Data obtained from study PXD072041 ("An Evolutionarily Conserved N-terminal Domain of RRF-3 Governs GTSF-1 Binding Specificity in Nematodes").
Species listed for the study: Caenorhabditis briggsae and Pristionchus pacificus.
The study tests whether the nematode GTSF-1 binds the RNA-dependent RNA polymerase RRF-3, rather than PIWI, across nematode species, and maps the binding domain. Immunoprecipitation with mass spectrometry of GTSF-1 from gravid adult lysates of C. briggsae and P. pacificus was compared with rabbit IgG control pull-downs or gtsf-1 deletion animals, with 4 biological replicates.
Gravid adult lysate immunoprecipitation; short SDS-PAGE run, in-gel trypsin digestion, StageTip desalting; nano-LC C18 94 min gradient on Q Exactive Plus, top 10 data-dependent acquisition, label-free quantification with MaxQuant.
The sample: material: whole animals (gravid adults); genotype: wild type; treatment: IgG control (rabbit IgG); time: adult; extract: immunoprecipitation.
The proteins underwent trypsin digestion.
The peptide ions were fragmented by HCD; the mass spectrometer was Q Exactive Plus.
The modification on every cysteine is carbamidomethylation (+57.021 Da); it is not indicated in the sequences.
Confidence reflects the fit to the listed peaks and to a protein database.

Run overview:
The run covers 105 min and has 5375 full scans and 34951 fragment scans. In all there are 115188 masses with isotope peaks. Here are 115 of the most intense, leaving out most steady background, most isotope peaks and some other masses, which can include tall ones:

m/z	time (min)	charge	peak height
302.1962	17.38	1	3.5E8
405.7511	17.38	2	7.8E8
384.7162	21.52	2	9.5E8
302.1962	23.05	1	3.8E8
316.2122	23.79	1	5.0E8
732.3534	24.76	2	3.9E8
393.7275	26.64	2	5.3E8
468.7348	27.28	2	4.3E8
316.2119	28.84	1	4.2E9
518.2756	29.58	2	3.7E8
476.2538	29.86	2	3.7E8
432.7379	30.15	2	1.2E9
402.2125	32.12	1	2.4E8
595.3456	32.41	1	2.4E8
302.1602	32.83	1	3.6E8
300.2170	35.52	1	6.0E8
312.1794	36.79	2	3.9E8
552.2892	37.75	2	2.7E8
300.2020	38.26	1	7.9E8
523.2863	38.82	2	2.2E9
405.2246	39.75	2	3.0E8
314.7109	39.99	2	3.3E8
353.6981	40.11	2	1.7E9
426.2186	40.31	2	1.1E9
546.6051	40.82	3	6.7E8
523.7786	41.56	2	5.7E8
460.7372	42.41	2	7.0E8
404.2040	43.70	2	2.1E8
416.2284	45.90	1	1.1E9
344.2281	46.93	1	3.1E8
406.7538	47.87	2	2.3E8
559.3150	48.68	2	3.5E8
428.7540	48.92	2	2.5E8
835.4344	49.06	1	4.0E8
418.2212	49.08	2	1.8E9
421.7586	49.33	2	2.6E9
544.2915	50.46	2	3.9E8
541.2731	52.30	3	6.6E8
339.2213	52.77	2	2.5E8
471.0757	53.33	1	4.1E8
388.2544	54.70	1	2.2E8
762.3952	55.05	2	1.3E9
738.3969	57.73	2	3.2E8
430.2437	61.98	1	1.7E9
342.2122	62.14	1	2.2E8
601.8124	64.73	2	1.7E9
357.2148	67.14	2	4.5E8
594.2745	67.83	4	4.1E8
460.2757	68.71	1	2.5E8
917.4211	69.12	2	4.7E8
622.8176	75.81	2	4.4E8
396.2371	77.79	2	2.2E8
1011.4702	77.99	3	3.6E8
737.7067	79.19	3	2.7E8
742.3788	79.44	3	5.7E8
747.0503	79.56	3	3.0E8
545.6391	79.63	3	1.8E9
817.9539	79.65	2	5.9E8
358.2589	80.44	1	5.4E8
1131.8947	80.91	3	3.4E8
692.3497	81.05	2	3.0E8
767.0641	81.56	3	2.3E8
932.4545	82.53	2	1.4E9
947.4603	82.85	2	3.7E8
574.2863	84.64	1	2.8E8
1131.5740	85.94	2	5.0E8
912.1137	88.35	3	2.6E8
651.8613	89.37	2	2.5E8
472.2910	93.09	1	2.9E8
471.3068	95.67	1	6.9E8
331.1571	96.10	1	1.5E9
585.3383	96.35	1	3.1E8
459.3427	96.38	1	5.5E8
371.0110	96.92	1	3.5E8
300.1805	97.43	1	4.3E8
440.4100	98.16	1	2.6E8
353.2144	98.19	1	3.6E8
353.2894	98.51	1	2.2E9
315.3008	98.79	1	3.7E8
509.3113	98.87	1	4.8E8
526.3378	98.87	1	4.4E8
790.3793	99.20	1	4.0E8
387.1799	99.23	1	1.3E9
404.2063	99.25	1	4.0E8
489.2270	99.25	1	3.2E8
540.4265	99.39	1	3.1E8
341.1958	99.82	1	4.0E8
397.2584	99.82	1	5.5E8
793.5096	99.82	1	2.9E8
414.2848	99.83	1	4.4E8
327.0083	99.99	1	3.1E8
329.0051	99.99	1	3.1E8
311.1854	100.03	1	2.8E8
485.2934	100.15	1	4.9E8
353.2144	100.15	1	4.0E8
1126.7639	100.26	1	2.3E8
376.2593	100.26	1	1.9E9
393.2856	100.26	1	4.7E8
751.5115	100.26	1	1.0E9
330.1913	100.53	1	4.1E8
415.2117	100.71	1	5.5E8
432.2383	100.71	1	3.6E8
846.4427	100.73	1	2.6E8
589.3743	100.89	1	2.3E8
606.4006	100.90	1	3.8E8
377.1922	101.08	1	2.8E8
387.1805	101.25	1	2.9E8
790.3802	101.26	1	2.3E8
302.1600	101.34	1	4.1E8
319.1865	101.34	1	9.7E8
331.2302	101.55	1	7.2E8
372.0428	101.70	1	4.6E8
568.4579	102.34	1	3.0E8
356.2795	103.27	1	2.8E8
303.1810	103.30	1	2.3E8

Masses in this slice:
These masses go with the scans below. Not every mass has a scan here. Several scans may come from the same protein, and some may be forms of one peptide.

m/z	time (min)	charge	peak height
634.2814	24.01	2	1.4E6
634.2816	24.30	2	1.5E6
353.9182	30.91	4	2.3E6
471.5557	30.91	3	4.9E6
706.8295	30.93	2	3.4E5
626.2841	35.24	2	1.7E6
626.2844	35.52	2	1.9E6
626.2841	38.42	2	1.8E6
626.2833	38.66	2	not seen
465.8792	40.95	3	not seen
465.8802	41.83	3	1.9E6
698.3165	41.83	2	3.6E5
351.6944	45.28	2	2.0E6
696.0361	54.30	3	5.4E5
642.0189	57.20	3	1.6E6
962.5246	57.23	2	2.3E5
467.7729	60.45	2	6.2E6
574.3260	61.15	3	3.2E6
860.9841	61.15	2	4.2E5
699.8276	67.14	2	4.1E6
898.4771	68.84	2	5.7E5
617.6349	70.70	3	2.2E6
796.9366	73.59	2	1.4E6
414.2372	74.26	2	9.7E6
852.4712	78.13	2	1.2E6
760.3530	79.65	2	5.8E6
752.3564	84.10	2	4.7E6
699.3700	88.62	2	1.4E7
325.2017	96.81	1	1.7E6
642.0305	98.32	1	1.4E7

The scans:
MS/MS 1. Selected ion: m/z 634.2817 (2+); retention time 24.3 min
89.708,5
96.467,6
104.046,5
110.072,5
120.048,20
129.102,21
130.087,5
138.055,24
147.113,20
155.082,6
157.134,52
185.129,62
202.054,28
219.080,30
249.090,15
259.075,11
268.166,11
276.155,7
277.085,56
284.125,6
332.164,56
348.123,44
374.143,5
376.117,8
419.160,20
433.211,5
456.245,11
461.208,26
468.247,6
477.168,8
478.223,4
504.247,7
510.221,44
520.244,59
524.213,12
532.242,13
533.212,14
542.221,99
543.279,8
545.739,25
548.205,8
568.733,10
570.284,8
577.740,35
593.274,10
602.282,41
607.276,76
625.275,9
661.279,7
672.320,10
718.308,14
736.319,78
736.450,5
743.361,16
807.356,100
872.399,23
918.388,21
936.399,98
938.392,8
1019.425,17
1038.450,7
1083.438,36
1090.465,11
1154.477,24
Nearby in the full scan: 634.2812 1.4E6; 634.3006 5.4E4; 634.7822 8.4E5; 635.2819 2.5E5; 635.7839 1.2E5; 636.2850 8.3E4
Peptide call: IAM(ox)EAESPM(ox)EK (confident)
Peaks accounted for:
807.36,y(7)
542.22,y(9)²⁺
936.40,y(8)
736.32,y(6)
607.28,y(5)
185.13,b(2)
520.24,y(4)
277.09,internal-M(ox)E
332.16,b(3)
157.13,a(2)
348.12,internal-AM(ox)E
510.22,y(9)-CH4SO²⁺
602.28,parent-CH4SO²⁺
1083.44,y(9)
577.74,y(10)²⁺
219.08,internal-AM(ox)
461.21,b(4)
545.74,y(10)-CH4SO²⁺
1154.48,y(10)
872.40,y(8)-CH4SO
918.39,y(8)-H2O
129.10,y(1)-H2O
419.16,internal-AM(ox)EA
147.11,y(1)
743.36,y(7)-CH4SO
249.09,internal-M(ox)E-CO
533.21,y(9)-H2O²⁺
718.31,y(6)-H2O
532.24,b(5)
456.25,y(4)-CH4SO
259.08,internal-M(ox)E-H2O
268.17,b(3)-CH4SO
672.32,y(6)-CH4SO
568.73,y(10)-H2O²⁺
625.28,parent-H2O²⁺
543.28,y(5)-CH4SO
477.17,internal-M(ox)EAE
504.25,a(5)
276.16,y(2)
468.25,b(5)-CH4SO
433.21,a(4)
130.09,y(1)-NH3

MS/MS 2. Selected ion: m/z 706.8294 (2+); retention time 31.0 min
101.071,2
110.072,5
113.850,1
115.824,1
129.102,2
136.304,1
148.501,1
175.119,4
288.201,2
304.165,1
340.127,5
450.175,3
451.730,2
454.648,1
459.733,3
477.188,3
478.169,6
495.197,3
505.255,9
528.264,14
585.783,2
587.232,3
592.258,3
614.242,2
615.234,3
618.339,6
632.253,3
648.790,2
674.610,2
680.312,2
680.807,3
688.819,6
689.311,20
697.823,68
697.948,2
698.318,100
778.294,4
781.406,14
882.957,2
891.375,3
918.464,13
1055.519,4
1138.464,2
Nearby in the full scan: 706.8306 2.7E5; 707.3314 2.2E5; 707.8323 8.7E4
Peptide call: QNDHHYIGCIR (confident)
Peaks accounted for:
698.32,parent-NH3²⁺
697.82,parent-H2O²⁺
781.41,y(6)
528.26,y(8)²⁺
918.46,y(7)
505.26,y(4)
478.17,b(4)-NH3
618.34,y(5)
340.13,b(3)-H2O
110.07,imm. H
175.12,y(1)
1055.52,y(8)
778.29,b(6)-NH3
615.23,b(5)-NH3
632.25,b(5)
477.19,b(4)-H2O
891.38,b(7)-NH3
459.73,y(7)²⁺
495.20,b(4)
288.20,y(2)
101.07,a(1)
585.78,y(9)²⁺
614.24,b(5)-H2O

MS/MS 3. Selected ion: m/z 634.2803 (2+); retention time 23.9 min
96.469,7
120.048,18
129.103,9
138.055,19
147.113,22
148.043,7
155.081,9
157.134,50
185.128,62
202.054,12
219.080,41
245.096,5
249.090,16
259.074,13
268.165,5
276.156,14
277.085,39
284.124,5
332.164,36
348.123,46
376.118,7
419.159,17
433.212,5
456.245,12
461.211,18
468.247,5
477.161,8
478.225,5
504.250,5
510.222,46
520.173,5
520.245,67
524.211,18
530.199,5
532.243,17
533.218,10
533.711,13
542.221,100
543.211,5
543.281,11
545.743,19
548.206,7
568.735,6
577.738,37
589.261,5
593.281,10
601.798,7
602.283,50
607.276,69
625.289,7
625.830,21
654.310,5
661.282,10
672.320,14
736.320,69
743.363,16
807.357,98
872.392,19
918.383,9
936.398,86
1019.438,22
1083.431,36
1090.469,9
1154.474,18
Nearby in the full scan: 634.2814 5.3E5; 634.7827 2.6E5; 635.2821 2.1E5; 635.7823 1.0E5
Same precursor as scan 1 and at about the same time. The peaks in common include scan 1's y(5), y(6), y(7), y(8), y(9), y(9)²⁺, y(10) and y(10)²⁺.
Peptide call: IAM(ox)EAESPM(ox)EK (confident)
Peaks accounted for:
542.22,y(9)²⁺
807.36,y(7)
936.40,y(8)
607.28,y(5)
736.32,y(6)
520.25,y(4)
185.13,b(2)
157.13,a(2)
602.28,parent-CH4SO²⁺
510.22,y(9)-CH4SO²⁺
348.12,internal-AM(ox)E
219.08,internal-AM(ox)
277.09,internal-M(ox)E
577.74,y(10)²⁺
1083.43,y(9)
332.16,b(3)
1019.44,y(9)-CH4SO
147.11,y(1)
545.74,y(10)-CH4SO²⁺
1154.47,y(10)
461.21,b(4)
419.16,internal-AM(ox)EA
532.24,b(5)
743.36,y(7)-CH4SO
249.09,internal-M(ox)E-CO
672.32,y(6)-CH4SO
276.16,y(2)
259.07,internal-M(ox)E-H2O
533.71,y(9)-NH3²⁺
456.25,y(4)-CH4SO
543.28,y(5)-CH4SO
533.22,y(9)-H2O²⁺
661.28,b(6)
1090.47,y(10)-CH4SO
129.10,y(1)-H2O
918.38,y(8)-H2O
568.74,y(10)-H2O²⁺
504.25,a(5)
433.21,a(4)
245.10,internal-PM(ox)
268.17,b(3)-CH4SO
589.26,y(5)-H2O
468.25,b(5)-CH4SO

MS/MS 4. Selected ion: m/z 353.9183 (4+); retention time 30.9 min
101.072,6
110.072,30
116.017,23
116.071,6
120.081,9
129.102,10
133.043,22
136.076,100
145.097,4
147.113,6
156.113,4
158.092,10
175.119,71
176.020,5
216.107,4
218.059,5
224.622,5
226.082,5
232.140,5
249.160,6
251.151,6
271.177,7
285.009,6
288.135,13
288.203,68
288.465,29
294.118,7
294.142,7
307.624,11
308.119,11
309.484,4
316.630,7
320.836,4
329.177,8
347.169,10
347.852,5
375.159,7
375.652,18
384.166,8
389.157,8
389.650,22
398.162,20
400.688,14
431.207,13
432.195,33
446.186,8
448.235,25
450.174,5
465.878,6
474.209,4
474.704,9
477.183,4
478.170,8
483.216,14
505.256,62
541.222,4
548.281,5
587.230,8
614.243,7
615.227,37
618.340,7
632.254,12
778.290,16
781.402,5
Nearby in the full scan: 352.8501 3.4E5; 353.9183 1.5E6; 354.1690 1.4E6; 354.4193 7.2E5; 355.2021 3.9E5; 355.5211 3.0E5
The same neutral mass as scan 2, at another charge and at about the same time. Shared peaks include scan 2's b(5), y(1), y(2), y(4), y(5) and y(6).
Peptide call: QNDHHYIGCIR (confident)
Peaks accounted for:
136.08,imm. Y
175.12,y(1)
288.20,y(2)
505.26,y(4)
615.23,b(5)-NH3
110.07,imm. H
448.24,y(3)
389.65,b(6)-NH3²⁺
133.04,imm. C(cam)
398.16,b(6)²⁺
778.29,b(6)-NH3
483.22,b(8)²⁺
431.21,y(3)-NH3
632.25,b(5)
308.12,b(5)-NH3²⁺
307.62,b(5)-H2O²⁺
158.09,y(1)-NH3
474.70,b(8)-NH3²⁺
478.17,b(4)-NH3
389.16,b(6)-H2O²⁺
446.19,b(7)-NH3²⁺
618.34,y(5)
316.63,b(5)²⁺
271.18,y(2)-NH3
614.24,b(5)-H2O
101.07,a(1)
224.62,y(3)²⁺
781.40,y(6)
226.08,b(2)-NH3
218.06,internal-GC
474.21,b(8)-H2O²⁺
477.18,b(4)-H2O
216.11,y(3)-NH3²⁺

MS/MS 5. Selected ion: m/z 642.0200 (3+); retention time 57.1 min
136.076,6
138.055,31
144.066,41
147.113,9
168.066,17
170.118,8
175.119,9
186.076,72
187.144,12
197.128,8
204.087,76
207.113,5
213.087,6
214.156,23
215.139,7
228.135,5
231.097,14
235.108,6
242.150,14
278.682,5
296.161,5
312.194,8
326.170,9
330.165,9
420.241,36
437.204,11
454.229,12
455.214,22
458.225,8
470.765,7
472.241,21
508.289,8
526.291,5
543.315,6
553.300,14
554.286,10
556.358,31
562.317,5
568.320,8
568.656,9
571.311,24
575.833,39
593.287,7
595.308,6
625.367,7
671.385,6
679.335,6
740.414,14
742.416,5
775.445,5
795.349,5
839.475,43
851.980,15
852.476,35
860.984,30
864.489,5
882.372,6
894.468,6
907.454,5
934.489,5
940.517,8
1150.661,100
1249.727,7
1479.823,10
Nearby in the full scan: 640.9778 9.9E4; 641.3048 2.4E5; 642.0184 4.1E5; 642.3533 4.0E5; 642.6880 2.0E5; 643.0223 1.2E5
Peptide call: QITEVPLTPADGPVRK and O-linked sugar of composition HexNAc1 (+203.079 Da), position not fixed by the fragments (probable)
Peaks accounted for:
1150.66,y(11)
204.09,ox HexNAc
186.08,ox HexNAc-H2O
839.48,y(8)
144.07,ox HexNAc fragment
575.83,y(11)²⁺
420.24,y(8)²⁺
556.36,y(5)
138.06,ox HexNAc fragment
860.98,Y0²⁺
571.31,b(5)
214.16,a(2)
455.21,b(4)-NH3
472.24,b(4)
168.07,ox HexNAc-2H2O
242.15,b(2)
553.30,b(5)-H2O
231.10,internal-TE
740.41,y(14)²⁺
187.14,internal-IT-CO
454.23,b(4)-H2O
554.29,b(5)-NH3
1479.82,y(14)
330.17,internal-TEV
326.17,b(3)-NH3
147.11,y(1)
197.13,internal-VP
940.52,y(9)
312.19,internal-PLT
470.77,y(9)²⁺
215.14,internal-IT
1249.73,y(12)
625.37,y(12)²⁺
595.31,internal-PLTPAD
671.39,y(6)
213.09,internal-TE-H2O
543.32,a(5)
278.68,y(5)²⁺
742.42,y(7)
864.49,b(8)-H2O

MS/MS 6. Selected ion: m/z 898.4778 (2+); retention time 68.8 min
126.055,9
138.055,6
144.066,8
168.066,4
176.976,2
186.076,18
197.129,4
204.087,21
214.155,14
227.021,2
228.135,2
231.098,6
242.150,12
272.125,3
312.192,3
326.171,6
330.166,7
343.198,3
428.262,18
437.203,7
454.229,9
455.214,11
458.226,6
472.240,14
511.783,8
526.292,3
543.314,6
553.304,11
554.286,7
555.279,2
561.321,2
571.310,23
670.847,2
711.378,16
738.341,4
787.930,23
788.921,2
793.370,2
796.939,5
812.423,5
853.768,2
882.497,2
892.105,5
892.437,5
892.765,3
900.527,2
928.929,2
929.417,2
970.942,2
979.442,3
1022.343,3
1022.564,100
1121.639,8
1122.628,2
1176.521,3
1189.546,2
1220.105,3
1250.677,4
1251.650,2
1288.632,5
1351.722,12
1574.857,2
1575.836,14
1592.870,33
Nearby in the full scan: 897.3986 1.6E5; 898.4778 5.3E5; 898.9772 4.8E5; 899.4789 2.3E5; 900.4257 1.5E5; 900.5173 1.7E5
Peptide call: QITEVPLTPADGPVR plus O-linked sugar of composition HexNAc1 (+203.079 Da), site not determined (probable)
Peaks accounted for:
1022.56,y(10)
1592.87,Y0
571.31,b(5)
204.09,ox HexNAc
186.08,ox HexNAc-H2O
428.26,y(4)
711.38,y(7)
472.24,b(4)
214.16,a(2)
1351.72,y(13)
242.15,b(2)
553.30,b(5)-H2O
455.21,b(4)-NH3
454.23,b(4)-H2O
511.78,y(10)²⁺
144.07,ox HexNAc fragment
1121.64,y(11)
554.29,b(5)-NH3
330.17,internal-TEV
543.31,a(5)
138.06,ox HexNAc fragment
231.10,internal-TE
326.17,b(3)-NH3
812.42,y(8)
796.94,Y0²⁺
168.07,ox HexNAc-2H2O
1250.68,y(12)
197.13,internal-VP
312.19,internal-PLT
343.20,b(3)
882.50,b(8)
561.32,y(11)²⁺

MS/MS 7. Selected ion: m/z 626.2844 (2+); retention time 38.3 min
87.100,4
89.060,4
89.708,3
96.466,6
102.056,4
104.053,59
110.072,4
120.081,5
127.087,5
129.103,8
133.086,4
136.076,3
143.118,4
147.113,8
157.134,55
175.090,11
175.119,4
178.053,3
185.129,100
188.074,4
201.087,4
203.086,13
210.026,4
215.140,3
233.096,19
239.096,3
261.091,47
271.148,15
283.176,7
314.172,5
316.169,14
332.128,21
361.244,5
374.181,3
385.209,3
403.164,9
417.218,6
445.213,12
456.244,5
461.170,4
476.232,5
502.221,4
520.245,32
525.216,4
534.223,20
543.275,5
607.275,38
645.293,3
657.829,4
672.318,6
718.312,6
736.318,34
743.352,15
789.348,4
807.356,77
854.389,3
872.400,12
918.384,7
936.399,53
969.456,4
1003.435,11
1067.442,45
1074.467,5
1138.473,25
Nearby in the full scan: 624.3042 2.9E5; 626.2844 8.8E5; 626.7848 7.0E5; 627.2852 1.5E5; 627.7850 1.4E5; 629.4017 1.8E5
Relative to scan 3, the neutral mass is about 15.99 Da lighter. Recurring here: scan 3's b(2), y(1), y(4), y(5), y(6), y(7) and y(8). Shifted by that mass, divided by the ion's charge: scan 3's b(3) to 316.17, b(4) to 445.21, b(6) to 645.29, y(9) to 1067.44, y(9)²⁺ to 534.22.
Peptide call: IAMEAESPM(ox)EK (confident)
Peaks accounted for:
185.13,b(2)
807.36,y(7)
104.05,imm. M
157.13,a(2)
936.40,y(8)
261.09,internal-ME
1067.44,y(9)
607.28,y(5)
736.32,y(6)
520.25,y(4)
1138.47,y(10)
332.13,internal-AME
534.22,y(9)²⁺
233.10,internal-ME-CO
316.17,b(3)
203.09,internal-AM
872.40,y(8)-CH4SO
445.21,b(4)
1003.44,y(9)-CH4SO
175.09,internal-AM-CO
403.16,internal-AMEA
147.11,y(1)
129.10,y(1)-H2O
918.38,y(8)-H2O
718.31,y(6)-H2O
417.22,a(4)
672.32,y(6)-CH4SO
456.24,y(4)-CH4SO
543.28,y(5)-CH4SO
461.17,internal-MEAE
102.06,imm. E
502.22,y(9)-CH4SO²⁺
789.35,y(7)-H2O
525.22,y(9)-H2O²⁺
201.09,internal-EA
645.29,b(6)

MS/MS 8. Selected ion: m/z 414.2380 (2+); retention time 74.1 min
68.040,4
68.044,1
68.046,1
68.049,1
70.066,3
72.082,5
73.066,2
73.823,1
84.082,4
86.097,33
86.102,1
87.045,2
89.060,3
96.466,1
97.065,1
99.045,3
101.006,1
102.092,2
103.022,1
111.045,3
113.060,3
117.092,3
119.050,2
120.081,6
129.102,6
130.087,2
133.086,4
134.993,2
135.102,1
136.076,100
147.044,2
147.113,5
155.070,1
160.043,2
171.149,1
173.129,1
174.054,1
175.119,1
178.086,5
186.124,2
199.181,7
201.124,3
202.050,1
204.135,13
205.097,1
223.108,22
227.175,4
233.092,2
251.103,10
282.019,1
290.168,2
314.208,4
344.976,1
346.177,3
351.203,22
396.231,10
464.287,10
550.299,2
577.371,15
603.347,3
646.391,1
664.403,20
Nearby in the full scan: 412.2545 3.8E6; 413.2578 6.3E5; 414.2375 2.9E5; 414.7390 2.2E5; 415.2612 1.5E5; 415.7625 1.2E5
Peptide call: YSLIFGK (confident)
Peaks accounted for:
136.08,imm. Y
86.10,imm. L/I
223.11,a(2)
351.20,y(3)
664.40,y(6)
577.37,y(5)
204.14,y(2)
251.10,b(2)
464.29,y(4)
199.18,internal-LI-CO
120.08,imm. F
129.10,y(1)-H2O
147.11,y(1)
314.21,internal-SLI
84.08,imm. K-NH3
227.18,internal-LI
346.18,b(3)-H2O
201.12,internal-SL
233.09,b(2)-H2O
186.12,y(2)-H2O
130.09,y(1)-NH3
173.13,internal-SL-CO
646.39,y(6)-H2O
205.10,internal-FG

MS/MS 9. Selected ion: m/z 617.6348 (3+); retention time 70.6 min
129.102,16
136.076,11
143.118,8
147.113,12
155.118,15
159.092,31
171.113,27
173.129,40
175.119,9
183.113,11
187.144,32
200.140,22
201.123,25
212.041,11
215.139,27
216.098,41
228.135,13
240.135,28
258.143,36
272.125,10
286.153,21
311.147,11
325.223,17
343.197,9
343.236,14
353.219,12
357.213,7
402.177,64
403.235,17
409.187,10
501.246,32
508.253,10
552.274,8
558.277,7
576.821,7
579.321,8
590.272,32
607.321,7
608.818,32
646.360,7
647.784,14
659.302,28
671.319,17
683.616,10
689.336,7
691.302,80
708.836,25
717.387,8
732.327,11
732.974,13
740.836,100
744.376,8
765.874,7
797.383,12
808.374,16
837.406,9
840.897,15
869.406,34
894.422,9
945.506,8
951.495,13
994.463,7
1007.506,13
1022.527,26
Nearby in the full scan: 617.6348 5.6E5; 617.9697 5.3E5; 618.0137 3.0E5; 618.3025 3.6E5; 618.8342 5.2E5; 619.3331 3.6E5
Peptide call: LGSIVSDGQWHYVSM(ox)R (confident)
Peaks accounted for:
740.84,y(12)²⁺
691.30,y(11)²⁺
173.13,internal-SI-CO
258.14,b(3)
869.41,y(15)²⁺
590.27,y(9)²⁺
159.09,imm. W
240.14,b(3)-H2O
659.30,y(11)-CH4SO²⁺
171.11,b(2)
201.12,internal-SI
708.84,y(12)-CH4SO²⁺
671.32,y(5)
808.37,y(6)
840.90,y(14)²⁺
647.78,y(10)²⁺
353.22,b(4)-H2O
797.38,y(13)²⁺
136.08,imm. Y
732.33,y(12)-NH3²⁺
183.11,internal-SI-H2O
409.19,y(3)
508.25,y(4)
837.41,y(15)-CH4SO²⁺
175.12,y(1)
143.12,a(2)
744.38,y(6)-CH4SO
994.46,y(7)
607.32,y(5)-CH4SO
558.28,y(9)-CH4SO²⁺
357.21,internal-GSIV

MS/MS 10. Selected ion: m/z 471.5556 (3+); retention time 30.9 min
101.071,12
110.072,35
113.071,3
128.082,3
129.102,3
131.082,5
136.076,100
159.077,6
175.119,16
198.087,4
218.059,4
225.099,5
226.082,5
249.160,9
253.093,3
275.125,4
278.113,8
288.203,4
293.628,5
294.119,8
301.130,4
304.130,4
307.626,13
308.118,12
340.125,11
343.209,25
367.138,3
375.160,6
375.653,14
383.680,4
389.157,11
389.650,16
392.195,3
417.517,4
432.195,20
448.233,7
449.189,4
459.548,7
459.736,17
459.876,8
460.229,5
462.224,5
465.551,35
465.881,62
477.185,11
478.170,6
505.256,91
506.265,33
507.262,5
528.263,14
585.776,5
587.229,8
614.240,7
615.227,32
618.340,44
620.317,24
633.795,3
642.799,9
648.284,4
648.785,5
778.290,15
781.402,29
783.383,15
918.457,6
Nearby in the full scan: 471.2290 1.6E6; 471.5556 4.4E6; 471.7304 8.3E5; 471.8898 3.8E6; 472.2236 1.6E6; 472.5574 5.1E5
Same neutral mass as scan 2, at another charge and at about the same time. Shared peaks include scan 2's y(2), y(4), y(5), y(6), y(7), y(7)²⁺, y(8)²⁺ and y(9)²⁺.
Peptide call: QNDHHYIGCIR (confident)
Peaks accounted for:
136.08,imm. Y
505.26,y(4)
465.88,parent-NH3³⁺
618.34,y(5)
110.07,imm. H
465.55,parent-H2O³⁺
615.23,b(5)-NH3
781.40,y(6)
459.74,y(7)²⁺
175.12,y(1)
389.65,b(6)-NH3²⁺
778.29,b(6)-NH3
528.26,y(8)²⁺
307.63,b(5)-H2O²⁺
101.07,a(1)
308.12,b(5)-NH3²⁺
340.13,b(3)-H2O
477.19,b(4)-H2O
389.16,b(6)-H2O²⁺
642.80,y(10)²⁺
448.23,y(3)
614.24,b(5)-H2O
478.17,b(4)-NH3
918.46,y(7)
585.78,y(9)²⁺
226.08,b(2)-NH3
225.10,b(2)-H2O
275.13,internal-HH
288.20,y(2)
218.06,internal-GC
301.13,internal-HY
367.14,internal-NDH
633.80,y(10)-H2O²⁺
253.09,internal-DH

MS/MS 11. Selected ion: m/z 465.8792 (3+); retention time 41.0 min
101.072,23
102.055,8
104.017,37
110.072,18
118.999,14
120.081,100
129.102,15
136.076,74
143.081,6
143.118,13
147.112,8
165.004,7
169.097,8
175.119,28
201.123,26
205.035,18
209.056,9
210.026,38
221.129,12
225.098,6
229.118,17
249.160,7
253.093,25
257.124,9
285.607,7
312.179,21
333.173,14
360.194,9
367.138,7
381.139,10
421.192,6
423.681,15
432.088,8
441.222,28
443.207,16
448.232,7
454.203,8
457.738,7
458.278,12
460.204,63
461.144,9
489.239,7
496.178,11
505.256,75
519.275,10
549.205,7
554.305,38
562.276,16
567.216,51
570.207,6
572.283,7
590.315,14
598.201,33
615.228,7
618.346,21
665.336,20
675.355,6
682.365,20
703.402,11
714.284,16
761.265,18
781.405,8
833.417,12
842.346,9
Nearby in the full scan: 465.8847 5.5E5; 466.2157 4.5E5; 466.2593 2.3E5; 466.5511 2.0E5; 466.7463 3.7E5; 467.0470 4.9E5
Compared with scan 4, the neutral mass is about 17.03 Da lighter. Shared peaks include scan 4's y(1), y(3), y(4), y(5) and y(6). Shifted by that mass: that scan's b(5) to 615.23.
Peptide call: (pyro)-QNDHHYIGCIR (confident)
Peaks accounted for:
505.26,y(4)
136.08,imm. Y
460.20,parent-NH3³⁺
598.20,b(5)-NH3
175.12,y(1)
101.07,imm. Q
618.35,y(5)
110.07,imm. H
761.27,b(6)-NH3
381.14,b(6)-NH3²⁺
209.06,b(2)-NH3
461.14,b(4)-NH3
781.41,y(6)
615.23,b(5)
448.23,y(3)
367.14,internal-NDH

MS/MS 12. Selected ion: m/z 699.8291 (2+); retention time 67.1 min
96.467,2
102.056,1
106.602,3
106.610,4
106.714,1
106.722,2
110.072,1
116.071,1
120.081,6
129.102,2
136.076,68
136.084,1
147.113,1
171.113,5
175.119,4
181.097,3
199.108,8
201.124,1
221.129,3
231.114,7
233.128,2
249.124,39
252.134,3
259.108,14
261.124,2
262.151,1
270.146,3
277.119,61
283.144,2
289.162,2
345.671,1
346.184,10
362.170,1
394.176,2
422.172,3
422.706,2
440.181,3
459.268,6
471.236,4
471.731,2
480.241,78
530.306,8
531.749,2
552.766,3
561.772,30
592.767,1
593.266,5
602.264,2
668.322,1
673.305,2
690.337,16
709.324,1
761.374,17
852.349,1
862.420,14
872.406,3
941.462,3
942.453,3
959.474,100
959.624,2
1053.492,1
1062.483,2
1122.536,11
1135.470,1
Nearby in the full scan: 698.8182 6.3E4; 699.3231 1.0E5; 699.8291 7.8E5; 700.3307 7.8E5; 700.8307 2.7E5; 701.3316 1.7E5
Peptide call: EFYPTACALGNR (confident)
Peaks accounted for:
959.47,y(9)
480.24,y(9)²⁺
136.08,imm. Y
277.12,b(2)
249.12,a(2)
561.77,y(10)²⁺
761.37,y(7)
690.34,y(6)
862.42,y(8)
259.11,b(2)-H2O
1122.54,y(10)
346.18,y(3)
199.11,internal-PT
530.31,y(5)
459.27,y(4)
120.08,imm. F
171.11,internal-LG
471.24,y(9)-H2O²⁺
175.12,y(1)
440.18,b(3)
181.10,internal-PT-H2O
941.46,y(9)-H2O
942.45,y(9)-NH3
252.13,internal-PTA-H2O
422.17,b(3)-H2O
270.15,internal-PTA
552.77,y(10)-H2O²⁺
233.13,internal-YP-CO
422.71,y(8)-H2O²⁺
261.12,internal-YP
471.73,y(9)-NH3²⁺
289.16,y(2)
673.31,y(6)-NH3
362.17,internal-YPT
102.06,a(1)
709.32,b(6)
345.67,y(6)²⁺

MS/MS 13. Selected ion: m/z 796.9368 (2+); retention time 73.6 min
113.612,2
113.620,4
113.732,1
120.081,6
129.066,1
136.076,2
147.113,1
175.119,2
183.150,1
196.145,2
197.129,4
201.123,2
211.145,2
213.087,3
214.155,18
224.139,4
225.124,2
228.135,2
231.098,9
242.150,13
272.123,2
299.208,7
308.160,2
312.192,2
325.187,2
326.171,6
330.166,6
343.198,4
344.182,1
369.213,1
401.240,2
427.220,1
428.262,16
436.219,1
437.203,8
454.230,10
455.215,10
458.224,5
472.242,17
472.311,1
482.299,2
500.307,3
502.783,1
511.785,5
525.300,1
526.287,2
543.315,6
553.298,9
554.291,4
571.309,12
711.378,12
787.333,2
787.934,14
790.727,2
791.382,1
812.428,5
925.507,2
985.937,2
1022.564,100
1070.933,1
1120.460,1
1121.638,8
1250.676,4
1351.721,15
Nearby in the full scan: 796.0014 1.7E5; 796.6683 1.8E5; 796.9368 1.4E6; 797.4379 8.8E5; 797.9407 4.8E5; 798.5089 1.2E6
Peptide call: QITEVPLTPADGPVR (confident)
Peaks accounted for:
1022.56,y(10)
214.16,a(2)
472.24,b(4)
428.26,y(4)
1351.72,y(13)
787.93,parent-H2O²⁺
242.15,b(2)
571.31,b(5)
711.38,y(7)
454.23,b(4)-H2O
455.22,b(4)-NH3
553.30,b(5)-H2O
231.10,internal-TE
1121.64,y(11)
326.17,b(3)-NH3
330.17,internal-TEV
543.32,a(5)
812.43,y(8)
511.79,y(10)²⁺
1250.68,y(12)
197.13,internal-VP
343.20,b(3)
224.14,b(2)-H2O
213.09,internal-TE-H2O
325.19,b(3)-H2O
925.51,y(9)
211.15,internal-PL
312.19,internal-PLT
225.12,b(2)-NH3
175.12,y(1)
344.18,internal-ITE
183.15,internal-PL-CO
502.78,y(10)-H2O²⁺
427.22,internal-TEVP

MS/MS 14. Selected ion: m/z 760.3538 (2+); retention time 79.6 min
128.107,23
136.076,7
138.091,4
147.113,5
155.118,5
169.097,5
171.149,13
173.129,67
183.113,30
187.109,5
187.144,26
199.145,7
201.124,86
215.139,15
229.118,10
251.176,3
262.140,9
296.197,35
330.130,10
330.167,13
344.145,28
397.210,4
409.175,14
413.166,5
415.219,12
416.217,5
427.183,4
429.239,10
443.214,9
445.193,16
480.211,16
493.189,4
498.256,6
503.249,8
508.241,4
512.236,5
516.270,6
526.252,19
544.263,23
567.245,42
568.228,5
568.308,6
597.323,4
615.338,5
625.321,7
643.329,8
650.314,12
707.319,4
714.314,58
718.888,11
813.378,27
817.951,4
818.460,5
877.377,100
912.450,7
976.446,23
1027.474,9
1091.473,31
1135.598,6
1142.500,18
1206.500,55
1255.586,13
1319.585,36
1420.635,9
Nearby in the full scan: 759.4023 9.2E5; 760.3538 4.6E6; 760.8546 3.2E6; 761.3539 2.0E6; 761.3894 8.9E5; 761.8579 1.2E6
Peptide call: VTLDDVYFSAM(ox)DK (confident)
Peaks accounted for:
877.38,y(7)
201.12,b(2)
173.13,a(2)
714.31,y(6)
1206.50,y(10)
567.25,y(5)
1319.59,y(11)
296.20,b(3)-H2O
1091.47,y(9)
183.11,b(2)-H2O
344.15,internal-LDD
813.38,y(7)-CH4SO
187.14,internal-TL-CO
976.45,y(8)
544.26,b(5)
526.25,b(5)-H2O
1142.50,y(10)-CH4SO
480.21,y(4)
445.19,internal-TLDD
215.14,internal-TL
409.18,y(3)
330.17,internal-TLD
1255.59,y(11)-CH4SO
650.31,y(6)-CH4SO
330.13,internal-DDV
229.12,internal-LD
429.24,b(4)
443.21,internal-LDDV
262.14,y(2)
1027.47,y(9)-CH4SO
1420.64,y(12)
503.25,y(5)-CH4SO
643.33,b(6)
912.45,y(8)-CH4SO
136.08,imm. Y
625.32,b(6)-H2O
516.27,a(5)
147.11,y(1)
615.34,a(6)
416.22,y(4)-CH4SO

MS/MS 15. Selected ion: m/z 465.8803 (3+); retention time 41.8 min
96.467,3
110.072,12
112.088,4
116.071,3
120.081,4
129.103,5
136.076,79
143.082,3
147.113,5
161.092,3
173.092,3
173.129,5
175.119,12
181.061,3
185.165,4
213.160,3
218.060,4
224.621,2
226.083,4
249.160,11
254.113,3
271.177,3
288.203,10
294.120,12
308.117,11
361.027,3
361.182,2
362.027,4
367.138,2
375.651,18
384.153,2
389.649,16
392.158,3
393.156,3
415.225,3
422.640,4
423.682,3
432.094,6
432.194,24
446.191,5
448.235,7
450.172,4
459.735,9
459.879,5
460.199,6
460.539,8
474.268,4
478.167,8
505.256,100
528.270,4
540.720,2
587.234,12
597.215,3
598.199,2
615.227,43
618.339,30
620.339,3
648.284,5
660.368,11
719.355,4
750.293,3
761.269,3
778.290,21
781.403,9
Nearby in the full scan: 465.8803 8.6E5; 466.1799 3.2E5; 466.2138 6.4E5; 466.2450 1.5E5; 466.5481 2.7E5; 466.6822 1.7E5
Same precursor as scan 11. The peaks in common include that scan's b(5), y(1), y(3), y(4), y(5) and y(6).
Peptide call: (pyro)-QNDHHYIGCIR (confident)
Peaks accounted for:
505.26,y(4)
136.08,imm. Y
615.23,b(5)
618.34,y(5)
778.29,b(6)
389.65,b(6)²⁺
175.12,y(1)
587.23,a(5)
110.07,imm. H
308.12,b(5)²⁺
288.20,y(2)
459.74,y(7)²⁺
781.40,y(6)
478.17,b(4)
448.24,y(3)
460.20,parent-NH3³⁺
459.88,parent-H2O³⁺
446.19,b(7)²⁺
226.08,b(2)
450.17,a(4)
218.06,internal-GC
528.27,y(8)²⁺
112.09,imm. R-NH3
750.29,a(6)
761.27,b(6)-NH3
271.18,y(2)-NH3
597.22,b(5)-H2O
598.20,b(5)-NH3
224.62,y(3)²⁺
367.14,internal-NDH

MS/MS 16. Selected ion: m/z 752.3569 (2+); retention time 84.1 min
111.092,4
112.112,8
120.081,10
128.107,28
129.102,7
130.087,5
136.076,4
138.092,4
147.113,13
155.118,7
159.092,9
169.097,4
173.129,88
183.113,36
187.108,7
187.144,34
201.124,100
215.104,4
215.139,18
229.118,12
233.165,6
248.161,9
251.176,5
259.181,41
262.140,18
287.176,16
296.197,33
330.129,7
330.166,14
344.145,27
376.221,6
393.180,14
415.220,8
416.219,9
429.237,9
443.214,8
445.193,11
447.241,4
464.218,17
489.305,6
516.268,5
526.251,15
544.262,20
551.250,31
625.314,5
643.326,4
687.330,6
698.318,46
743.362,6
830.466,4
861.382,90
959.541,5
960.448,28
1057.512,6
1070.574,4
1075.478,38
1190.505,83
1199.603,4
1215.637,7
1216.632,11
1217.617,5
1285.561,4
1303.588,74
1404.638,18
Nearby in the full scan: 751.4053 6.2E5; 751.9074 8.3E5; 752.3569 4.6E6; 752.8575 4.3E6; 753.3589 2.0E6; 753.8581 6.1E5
Relative to scan 14, the neutral mass is about 15.99 Da lighter. The peaks in common include that scan's b(2), b(4), b(5), b(6), y(1) and y(2). Moved by the same mass: scan 14's y(3) to 393.18, y(4) to 464.22, y(5) to 551.25, y(6) to 698.32, y(7) to 861.38.
Peptide call: VTLDDVYFSAMDK (confident)
Peaks accounted for:
201.12,b(2)
861.38,y(7)
173.13,a(2)
1190.51,y(10)
1303.59,y(11)
698.32,y(6)
1075.48,y(9)
183.11,b(2)-H2O
187.14,internal-TL-CO
296.20,b(3)-H2O
551.25,y(5)
960.45,y(8)
344.15,internal-LDD
544.26,b(5)
1404.64,y(12)
262.14,y(2)
215.14,internal-TL
464.22,y(4)
526.25,b(5)-H2O
330.17,internal-TLD
393.18,y(3)
147.11,y(1)
229.12,internal-LD
445.19,internal-TLDD
120.08,imm. F
429.24,b(4)
443.21,internal-LDDV
330.13,internal-DDV
129.10,y(1)-H2O
187.11,internal-DV-CO
130.09,y(1)-NH3
625.31,b(6)-H2O
516.27,a(5)
215.10,internal-DV
643.33,b(6)
136.08,imm. Y

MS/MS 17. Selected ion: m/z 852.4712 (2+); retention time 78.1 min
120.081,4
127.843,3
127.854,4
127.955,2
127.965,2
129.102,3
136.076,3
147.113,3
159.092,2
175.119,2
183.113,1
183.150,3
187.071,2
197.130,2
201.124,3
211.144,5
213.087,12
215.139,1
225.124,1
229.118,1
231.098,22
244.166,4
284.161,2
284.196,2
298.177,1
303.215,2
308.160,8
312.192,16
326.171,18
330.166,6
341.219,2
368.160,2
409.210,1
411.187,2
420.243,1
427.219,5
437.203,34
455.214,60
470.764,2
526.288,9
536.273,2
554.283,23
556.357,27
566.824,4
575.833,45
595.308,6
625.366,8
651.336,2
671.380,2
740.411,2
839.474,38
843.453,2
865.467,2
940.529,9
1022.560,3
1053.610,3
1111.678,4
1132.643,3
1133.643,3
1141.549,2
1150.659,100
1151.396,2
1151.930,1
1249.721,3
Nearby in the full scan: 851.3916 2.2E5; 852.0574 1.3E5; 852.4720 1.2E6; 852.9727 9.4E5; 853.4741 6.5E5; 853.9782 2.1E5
Peptide call: (pyro)-QITEVPLTPADGPVRK (confident)
Peaks accounted for:
1150.66,y(11)
455.21,b(4)
575.83,y(11)²⁺
839.47,y(8)
437.20,b(4)-H2O
556.36,y(5)
554.28,b(5)
231.10,internal-TE
326.17,b(3)
312.19,internal-PLT
213.09,internal-TE-H2O
940.53,y(9)
526.29,a(5)
625.37,y(12)²⁺
308.16,b(3)-H2O
595.31,internal-PLTPAD
330.17,internal-TEV
427.22,a(4)
211.14,internal-PL
566.82,y(11)-H2O²⁺
1053.61,y(10)
129.10,y(1)-H2O
1249.72,y(12)
183.15,internal-PL-CO
147.11,y(1)
1133.64,y(11)-NH3
1132.64,y(11)-H2O
201.12,internal-EV-CO
740.41,y(14)²⁺
865.47,b(8)
651.34,b(6)
536.27,b(5)-H2O
470.76,y(9)²⁺
197.13,a(2)
671.38,y(6)
303.22,y(2)
187.07,internal-AD
215.14,internal-IT
298.18,a(3)
229.12,internal-EV
225.12,b(2)
420.24,y(8)²⁺

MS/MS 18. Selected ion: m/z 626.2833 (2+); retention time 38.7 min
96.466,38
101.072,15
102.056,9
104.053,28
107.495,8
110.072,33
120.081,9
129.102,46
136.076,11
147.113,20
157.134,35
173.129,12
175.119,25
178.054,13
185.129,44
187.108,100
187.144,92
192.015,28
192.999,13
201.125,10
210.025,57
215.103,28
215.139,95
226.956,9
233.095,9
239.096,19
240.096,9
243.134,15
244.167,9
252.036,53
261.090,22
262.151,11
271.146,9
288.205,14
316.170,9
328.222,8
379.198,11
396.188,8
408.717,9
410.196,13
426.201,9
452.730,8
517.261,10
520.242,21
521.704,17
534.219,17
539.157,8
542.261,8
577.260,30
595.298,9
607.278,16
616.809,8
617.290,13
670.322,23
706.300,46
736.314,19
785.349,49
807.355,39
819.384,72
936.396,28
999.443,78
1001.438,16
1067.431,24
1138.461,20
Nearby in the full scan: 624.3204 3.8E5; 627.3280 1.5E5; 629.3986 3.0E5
Same precursor as scan 7 and at about the same time. Shared peaks include scan 7's y(4), y(5), y(6), y(7), y(8), y(9), y(9)²⁺ and y(10).
Peptide call: IAMEAESPM(ox)EK (confident)
Peaks accounted for:
129.10,y(1)-H2O
185.13,b(2)
807.36,y(7)
157.13,a(2)
936.40,y(8)
104.05,imm. M
1067.43,y(9)
520.24,y(4)
1138.46,y(10)
147.11,y(1)
736.31,y(6)
534.22,y(9)²⁺
607.28,y(5)
617.29,parent-H2O²⁺
316.17,b(3)
102.06,imm. E

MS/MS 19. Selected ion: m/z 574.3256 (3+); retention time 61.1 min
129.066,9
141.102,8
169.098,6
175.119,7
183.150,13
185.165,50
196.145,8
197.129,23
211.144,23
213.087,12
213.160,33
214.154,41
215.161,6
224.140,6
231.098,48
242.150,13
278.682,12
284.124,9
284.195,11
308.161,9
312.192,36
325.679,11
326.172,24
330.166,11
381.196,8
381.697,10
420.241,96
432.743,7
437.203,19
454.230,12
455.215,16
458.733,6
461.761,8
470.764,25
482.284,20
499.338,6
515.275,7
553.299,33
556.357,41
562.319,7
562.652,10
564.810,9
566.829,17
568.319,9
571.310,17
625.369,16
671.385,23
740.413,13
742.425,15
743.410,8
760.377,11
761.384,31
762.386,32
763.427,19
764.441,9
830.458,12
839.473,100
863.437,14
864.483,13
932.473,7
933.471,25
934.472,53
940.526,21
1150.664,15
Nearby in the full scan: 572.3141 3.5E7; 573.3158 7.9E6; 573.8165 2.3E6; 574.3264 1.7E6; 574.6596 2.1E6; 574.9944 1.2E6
Compared with scan 17, the neutral mass is about 17.03 Da heavier. Recurring here: that scan's y(6), y(8), y(8)²⁺, y(9), y(9)²⁺, y(11), y(12)²⁺ and y(14)²⁺. Moved by the same mass: scan 17's b(2) to 242.15, b(5) to 571.31.
Peptide call: QITEVPLTPADGPVRK (confident)
Peaks accounted for:
839.47,y(8)
420.24,y(8)²⁺
231.10,internal-TE
556.36,y(5)
214.15,a(2)
312.19,internal-PLT
553.30,b(5)-H2O
470.76,y(9)²⁺
326.17,b(3)-NH3
671.39,y(6)
197.13,internal-VP
211.14,internal-PL
940.53,y(9)
763.43,b(7)-H2O
566.83,y(11)-H2O²⁺
571.31,b(5)
625.37,y(12)²⁺
455.22,b(4)-NH3
742.43,y(7)
1150.66,y(11)
183.15,internal-PL-CO
740.41,y(14)²⁺
242.15,b(2)
864.48,b(8)-H2O
278.68,y(5)²⁺
454.23,b(4)-H2O
213.09,internal-TE-H2O
330.17,internal-TEV
568.32,parent-H2O³⁺
284.12,internal-PAD
461.76,y(9)-H2O²⁺
141.10,internal-PA-CO
169.10,internal-PA
224.14,b(2)-H2O
499.34,y(4)

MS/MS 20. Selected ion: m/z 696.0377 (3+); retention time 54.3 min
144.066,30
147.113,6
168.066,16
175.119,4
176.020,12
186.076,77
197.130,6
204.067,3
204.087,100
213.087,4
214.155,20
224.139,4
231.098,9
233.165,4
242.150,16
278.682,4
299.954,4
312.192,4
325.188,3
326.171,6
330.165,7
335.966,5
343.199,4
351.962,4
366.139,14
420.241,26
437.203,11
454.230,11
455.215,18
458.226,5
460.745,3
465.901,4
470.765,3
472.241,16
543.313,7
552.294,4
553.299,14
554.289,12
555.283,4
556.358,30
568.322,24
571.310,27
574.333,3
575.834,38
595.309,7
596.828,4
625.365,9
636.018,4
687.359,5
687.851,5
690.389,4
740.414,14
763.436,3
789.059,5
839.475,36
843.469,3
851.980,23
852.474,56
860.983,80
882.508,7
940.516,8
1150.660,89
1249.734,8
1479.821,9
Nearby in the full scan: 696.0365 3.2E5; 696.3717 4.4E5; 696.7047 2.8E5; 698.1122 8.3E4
Peptide call: QITEVPLTPADGPVRK with O-linked sugar of composition HexNAc1Hex1 (+365.132 Da) (unlocalised) (probable)
Peaks accounted for:
204.09,ox HexNAc
1150.66,y(11)
860.98,Y0²⁺
186.08,ox HexNAc-H2O
575.83,y(11)²⁺
839.48,y(8)
556.36,y(5)
144.07,ox HexNAc fragment
571.31,b(5)
420.24,y(8)²⁺
214.16,a(2)
455.22,b(4)-NH3
472.24,b(4)
242.15,b(2)
168.07,ox HexNAc-2H2O
553.30,b(5)-H2O
366.14,ox HexHexNAc
740.41,y(14)²⁺
554.29,b(5)-NH3
454.23,b(4)-H2O
231.10,internal-TE
1479.82,y(14)
625.37,y(12)²⁺
940.52,y(9)
1249.73,y(12)
330.17,internal-TEV
595.31,internal-PLTPAD
543.31,a(5)
326.17,b(3)-NH3
147.11,y(1)
197.13,internal-VP
213.09,internal-TE-H2O
312.19,internal-PLT
278.68,y(5)²⁺
224.14,b(2)-H2O
343.20,b(3)
763.44,b(7)-H2O
325.19,b(3)-H2O
470.77,y(9)²⁺

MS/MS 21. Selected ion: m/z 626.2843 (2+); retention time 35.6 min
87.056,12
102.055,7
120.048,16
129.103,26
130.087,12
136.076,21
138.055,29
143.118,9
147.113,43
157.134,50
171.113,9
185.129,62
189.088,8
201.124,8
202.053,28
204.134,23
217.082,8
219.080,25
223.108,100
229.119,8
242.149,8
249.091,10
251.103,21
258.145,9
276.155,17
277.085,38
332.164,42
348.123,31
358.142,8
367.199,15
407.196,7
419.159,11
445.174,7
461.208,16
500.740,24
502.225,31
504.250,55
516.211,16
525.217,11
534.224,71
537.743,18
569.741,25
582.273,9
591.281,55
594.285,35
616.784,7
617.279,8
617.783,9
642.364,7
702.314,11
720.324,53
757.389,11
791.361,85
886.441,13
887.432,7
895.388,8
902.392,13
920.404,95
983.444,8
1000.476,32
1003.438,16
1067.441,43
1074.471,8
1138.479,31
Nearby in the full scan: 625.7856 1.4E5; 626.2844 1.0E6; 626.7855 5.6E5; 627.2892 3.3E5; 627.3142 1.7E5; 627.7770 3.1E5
Same precursor as scan 7, but 3 min earlier. A modification may sit on another residue here, which would move the fragments between the two sites. Recurring here: that scan's b(2), y(1), y(9), y(9)²⁺ and y(10).
Peptide call: IAM(ox)EAESPMEK (confident)
Peaks accounted for:
920.40,y(8)
791.36,y(7)
534.22,y(9)²⁺
185.13,b(2)
591.28,y(5)
504.25,y(4)
720.32,y(6)
157.13,a(2)
1067.44,y(9)
147.11,y(1)
332.16,b(3)
277.09,internal-M(ox)E
594.29,parent-CH4SO²⁺
502.23,y(9)-CH4SO²⁺
348.12,internal-AM(ox)E
1138.48,y(10)
129.10,y(1)-H2O
219.08,internal-AM(ox)
569.74,y(10)²⁺
537.74,y(10)-CH4SO²⁺
276.16,y(2)
1003.44,y(9)-CH4SO
461.21,b(4)
902.39,y(8)-H2O
130.09,y(1)-NH3
525.22,y(9)-H2O²⁺
702.31,y(6)-H2O
419.16,internal-AM(ox)EA
249.09,internal-M(ox)E-CO
258.15,y(2)-H2O
617.78,parent-H2O²⁺ isotope
1074.47,y(10)-CH4SO
217.08,internal-ES
617.28,parent-H2O²⁺
189.09,internal-ES-CO
358.14,internal-PME
407.20,y(3)
445.17,internal-ESPM
102.06,imm. E

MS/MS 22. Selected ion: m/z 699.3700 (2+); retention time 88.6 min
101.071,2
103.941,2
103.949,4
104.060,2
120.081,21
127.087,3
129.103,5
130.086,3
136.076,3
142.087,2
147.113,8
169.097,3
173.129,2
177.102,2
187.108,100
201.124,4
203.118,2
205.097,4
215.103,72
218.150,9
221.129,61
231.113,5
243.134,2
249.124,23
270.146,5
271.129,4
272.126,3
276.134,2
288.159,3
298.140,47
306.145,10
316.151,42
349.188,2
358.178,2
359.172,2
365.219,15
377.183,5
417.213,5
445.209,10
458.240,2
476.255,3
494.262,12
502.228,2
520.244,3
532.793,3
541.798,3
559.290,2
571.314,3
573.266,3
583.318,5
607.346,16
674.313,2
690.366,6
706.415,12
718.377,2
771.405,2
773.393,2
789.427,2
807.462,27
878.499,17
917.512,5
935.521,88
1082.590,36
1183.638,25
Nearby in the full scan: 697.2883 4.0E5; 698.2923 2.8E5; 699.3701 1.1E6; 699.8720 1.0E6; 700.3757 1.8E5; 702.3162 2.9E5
Peptide call: DVTFGATVLEFAK (confident)
Peaks accounted for:
187.11,a(2)
935.52,y(9)
215.10,b(2)
221.13,internal-TF-CO
298.14,b(3)-H2O
316.15,b(3)
1082.59,y(10)
807.46,y(7)
1183.64,y(11)
249.12,internal-TF
120.08,imm. F
878.50,y(8)
607.35,y(5)
365.22,y(3)
494.26,y(4)
706.42,y(6)
306.15,internal-TFG
445.21,b(4)-H2O
218.15,y(2)
147.11,y(1)
690.37,parent-H2O²⁺
129.10,y(1)-H2O
231.11,internal-TF-H2O
583.32,y(11)-H2O²⁺
377.18,internal-TFGA
917.51,y(9)-H2O
205.10,internal-FG
201.12,y(2)-NH3
288.16,a(3)
130.09,y(1)-NH3
476.26,y(4)-H2O
532.79,y(10)-H2O²⁺
520.24,b(5)
541.80,y(10)²⁺
573.27,b(6)-H2O
243.13,internal-LE
674.31,b(7)-H2O
502.23,b(5)-H2O
177.10,internal-FG-CO
276.13,internal-FGA

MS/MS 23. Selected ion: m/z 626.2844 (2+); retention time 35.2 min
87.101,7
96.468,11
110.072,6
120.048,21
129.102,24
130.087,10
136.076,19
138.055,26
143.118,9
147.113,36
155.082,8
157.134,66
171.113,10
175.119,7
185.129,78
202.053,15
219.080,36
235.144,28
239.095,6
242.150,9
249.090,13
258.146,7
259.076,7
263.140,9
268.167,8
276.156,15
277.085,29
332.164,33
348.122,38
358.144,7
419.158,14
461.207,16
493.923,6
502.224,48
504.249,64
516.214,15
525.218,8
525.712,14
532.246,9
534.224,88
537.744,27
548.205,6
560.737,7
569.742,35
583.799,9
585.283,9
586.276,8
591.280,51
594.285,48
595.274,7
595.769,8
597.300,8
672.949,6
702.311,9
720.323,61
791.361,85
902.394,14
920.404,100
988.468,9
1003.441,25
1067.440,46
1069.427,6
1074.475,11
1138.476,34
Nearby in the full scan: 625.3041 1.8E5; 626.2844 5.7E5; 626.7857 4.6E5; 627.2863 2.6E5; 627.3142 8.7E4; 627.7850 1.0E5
Same precursor as scan 7, but 3 min earlier. A modification may sit on another residue here, which would move the fragments between the two sites. The peaks in common include scan 7's b(2), y(1), y(9), y(9)²⁺ and y(10).
Peptide call: IAM(ox)EAESPMEK (confident)
Peaks accounted for:
920.40,y(8)
534.22,y(9)²⁺
791.36,y(7)
185.13,b(2)
157.13,a(2)
504.25,y(4)
720.32,y(6)
591.28,y(5)
502.22,y(9)-CH4SO²⁺
594.29,parent-CH4SO²⁺
1067.44,y(9)
348.12,internal-AM(ox)E
147.11,y(1)
219.08,internal-AM(ox)
569.74,y(10)²⁺
1138.48,y(10)
332.16,b(3)
277.09,internal-M(ox)E
537.74,y(10)-CH4SO²⁺
1003.44,y(9)-CH4SO
129.10,y(1)-H2O
461.21,b(4)
276.16,y(2)
525.71,y(9)-NH3²⁺
419.16,internal-AM(ox)EA
902.39,y(8)-H2O
249.09,internal-M(ox)E-CO
1074.48,y(10)-CH4SO
130.09,y(1)-NH3
702.31,y(6)-H2O
532.25,b(5)
268.17,b(3)-CH4SO
525.22,y(9)-H2O²⁺
358.14,internal-PME
560.74,y(10)-H2O²⁺
258.15,y(2)-H2O
259.08,internal-M(ox)E-H2O

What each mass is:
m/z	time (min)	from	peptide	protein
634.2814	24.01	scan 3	IAM(ox)EAESPM(ox)EK	Uncharacterized protein (A0A8R1YFW3)
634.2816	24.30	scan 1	IAM(ox)EAESPM(ox)EK	Uncharacterized protein (A0A8R1YFW3)
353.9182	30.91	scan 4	QNDHHYIGCIR	Uncharacterized protein (A0A8R1YFW3)
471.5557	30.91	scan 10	QNDHHYIGCIR	Uncharacterized protein (A0A8R1YFW3)
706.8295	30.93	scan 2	QNDHHYIGCIR	Uncharacterized protein (A0A8R1YFW3)
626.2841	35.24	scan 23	IAM(ox)EAESPMEK	Uncharacterized protein (A0A8R1YFW3)
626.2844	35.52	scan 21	IAM(ox)EAESPMEK	Uncharacterized protein (A0A8R1YFW3)
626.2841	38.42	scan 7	IAMEAESPM(ox)EK	Uncharacterized protein (A0A8R1YFW3)
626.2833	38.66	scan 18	IAMEAESPM(ox)EK	Uncharacterized protein (A0A8R1YFW3)
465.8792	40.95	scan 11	(pyro)-QNDHHYIGCIR	Uncharacterized protein (A0A8R1YFW3)
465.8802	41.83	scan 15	(pyro)-QNDHHYIGCIR	Uncharacterized protein (A0A8R1YFW3)
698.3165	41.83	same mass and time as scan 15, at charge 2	(pyro)-QNDHHYIGCIR	Uncharacterized protein (A0A8R1YFW3)
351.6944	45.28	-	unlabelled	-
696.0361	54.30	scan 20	QITEVPLTPADGPVRK and O-linked sugar of composition HexNAc1Hex1 (+365.132 Da), position not fixed by the fragments	Uncharacterized protein (A0A8R1YFW3)
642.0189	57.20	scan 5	QITEVPLTPADGPVRK + O-linked sugar of composition HexNAc1 (+203.079 Da) (site open)	Uncharacterized protein (A0A8R1YFW3)
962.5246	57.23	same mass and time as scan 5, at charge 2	QITEVPLTPADGPVRK plus O-linked sugar of composition HexNAc1 (+203.079 Da), site not determined	Uncharacterized protein (A0A8R1YFW3)
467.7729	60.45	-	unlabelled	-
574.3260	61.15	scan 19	QITEVPLTPADGPVRK	Uncharacterized protein (A0A8R1YFW3)
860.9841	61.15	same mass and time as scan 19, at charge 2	QITEVPLTPADGPVRK	Uncharacterized protein (A0A8R1YFW3)
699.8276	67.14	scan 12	EFYPTACALGNR	Uncharacterized protein (A0A8R1YFW3)
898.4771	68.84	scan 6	QITEVPLTPADGPVR with O-linked sugar of composition HexNAc1 (+203.079 Da) (unlocalised)	Uncharacterized protein (A0A8R1YFW3)
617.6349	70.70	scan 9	LGSIVSDGQWHYVSM(ox)R	Uncharacterized protein (A0A8R1YFW3)
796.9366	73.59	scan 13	QITEVPLTPADGPVR	Uncharacterized protein (A0A8R1YFW3)
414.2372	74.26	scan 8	YSLIFGK	Uncharacterized protein (A0A8R1YFW3)
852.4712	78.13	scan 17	(pyro)-QITEVPLTPADGPVRK	Uncharacterized protein (A0A8R1YFW3)
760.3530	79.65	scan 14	VTLDDVYFSAM(ox)DK	Uncharacterized protein (A0A8R1YFW3)
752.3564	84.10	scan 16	VTLDDVYFSAMDK	Uncharacterized protein (A0A8R1YFW3)
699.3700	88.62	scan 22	DVTFGATVLEFAK	Uncharacterized protein (A0A8R1YFW3)
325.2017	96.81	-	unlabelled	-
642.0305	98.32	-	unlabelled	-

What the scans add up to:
- Scans 1, 2, 3, 4, 5, 6, 7, 8, 9, 10, 11, 12, 13, 14, 15, 16, 17, 18, 19, 20, 21, 22 and 23: 9 peptides of Uncharacterized protein (WBGene00104946, A0A8R1YFW3, Pristionchus pacificus). These scans cover residues 3134-3149, 3157-3211 and 3274-3301 of its 3682 residues.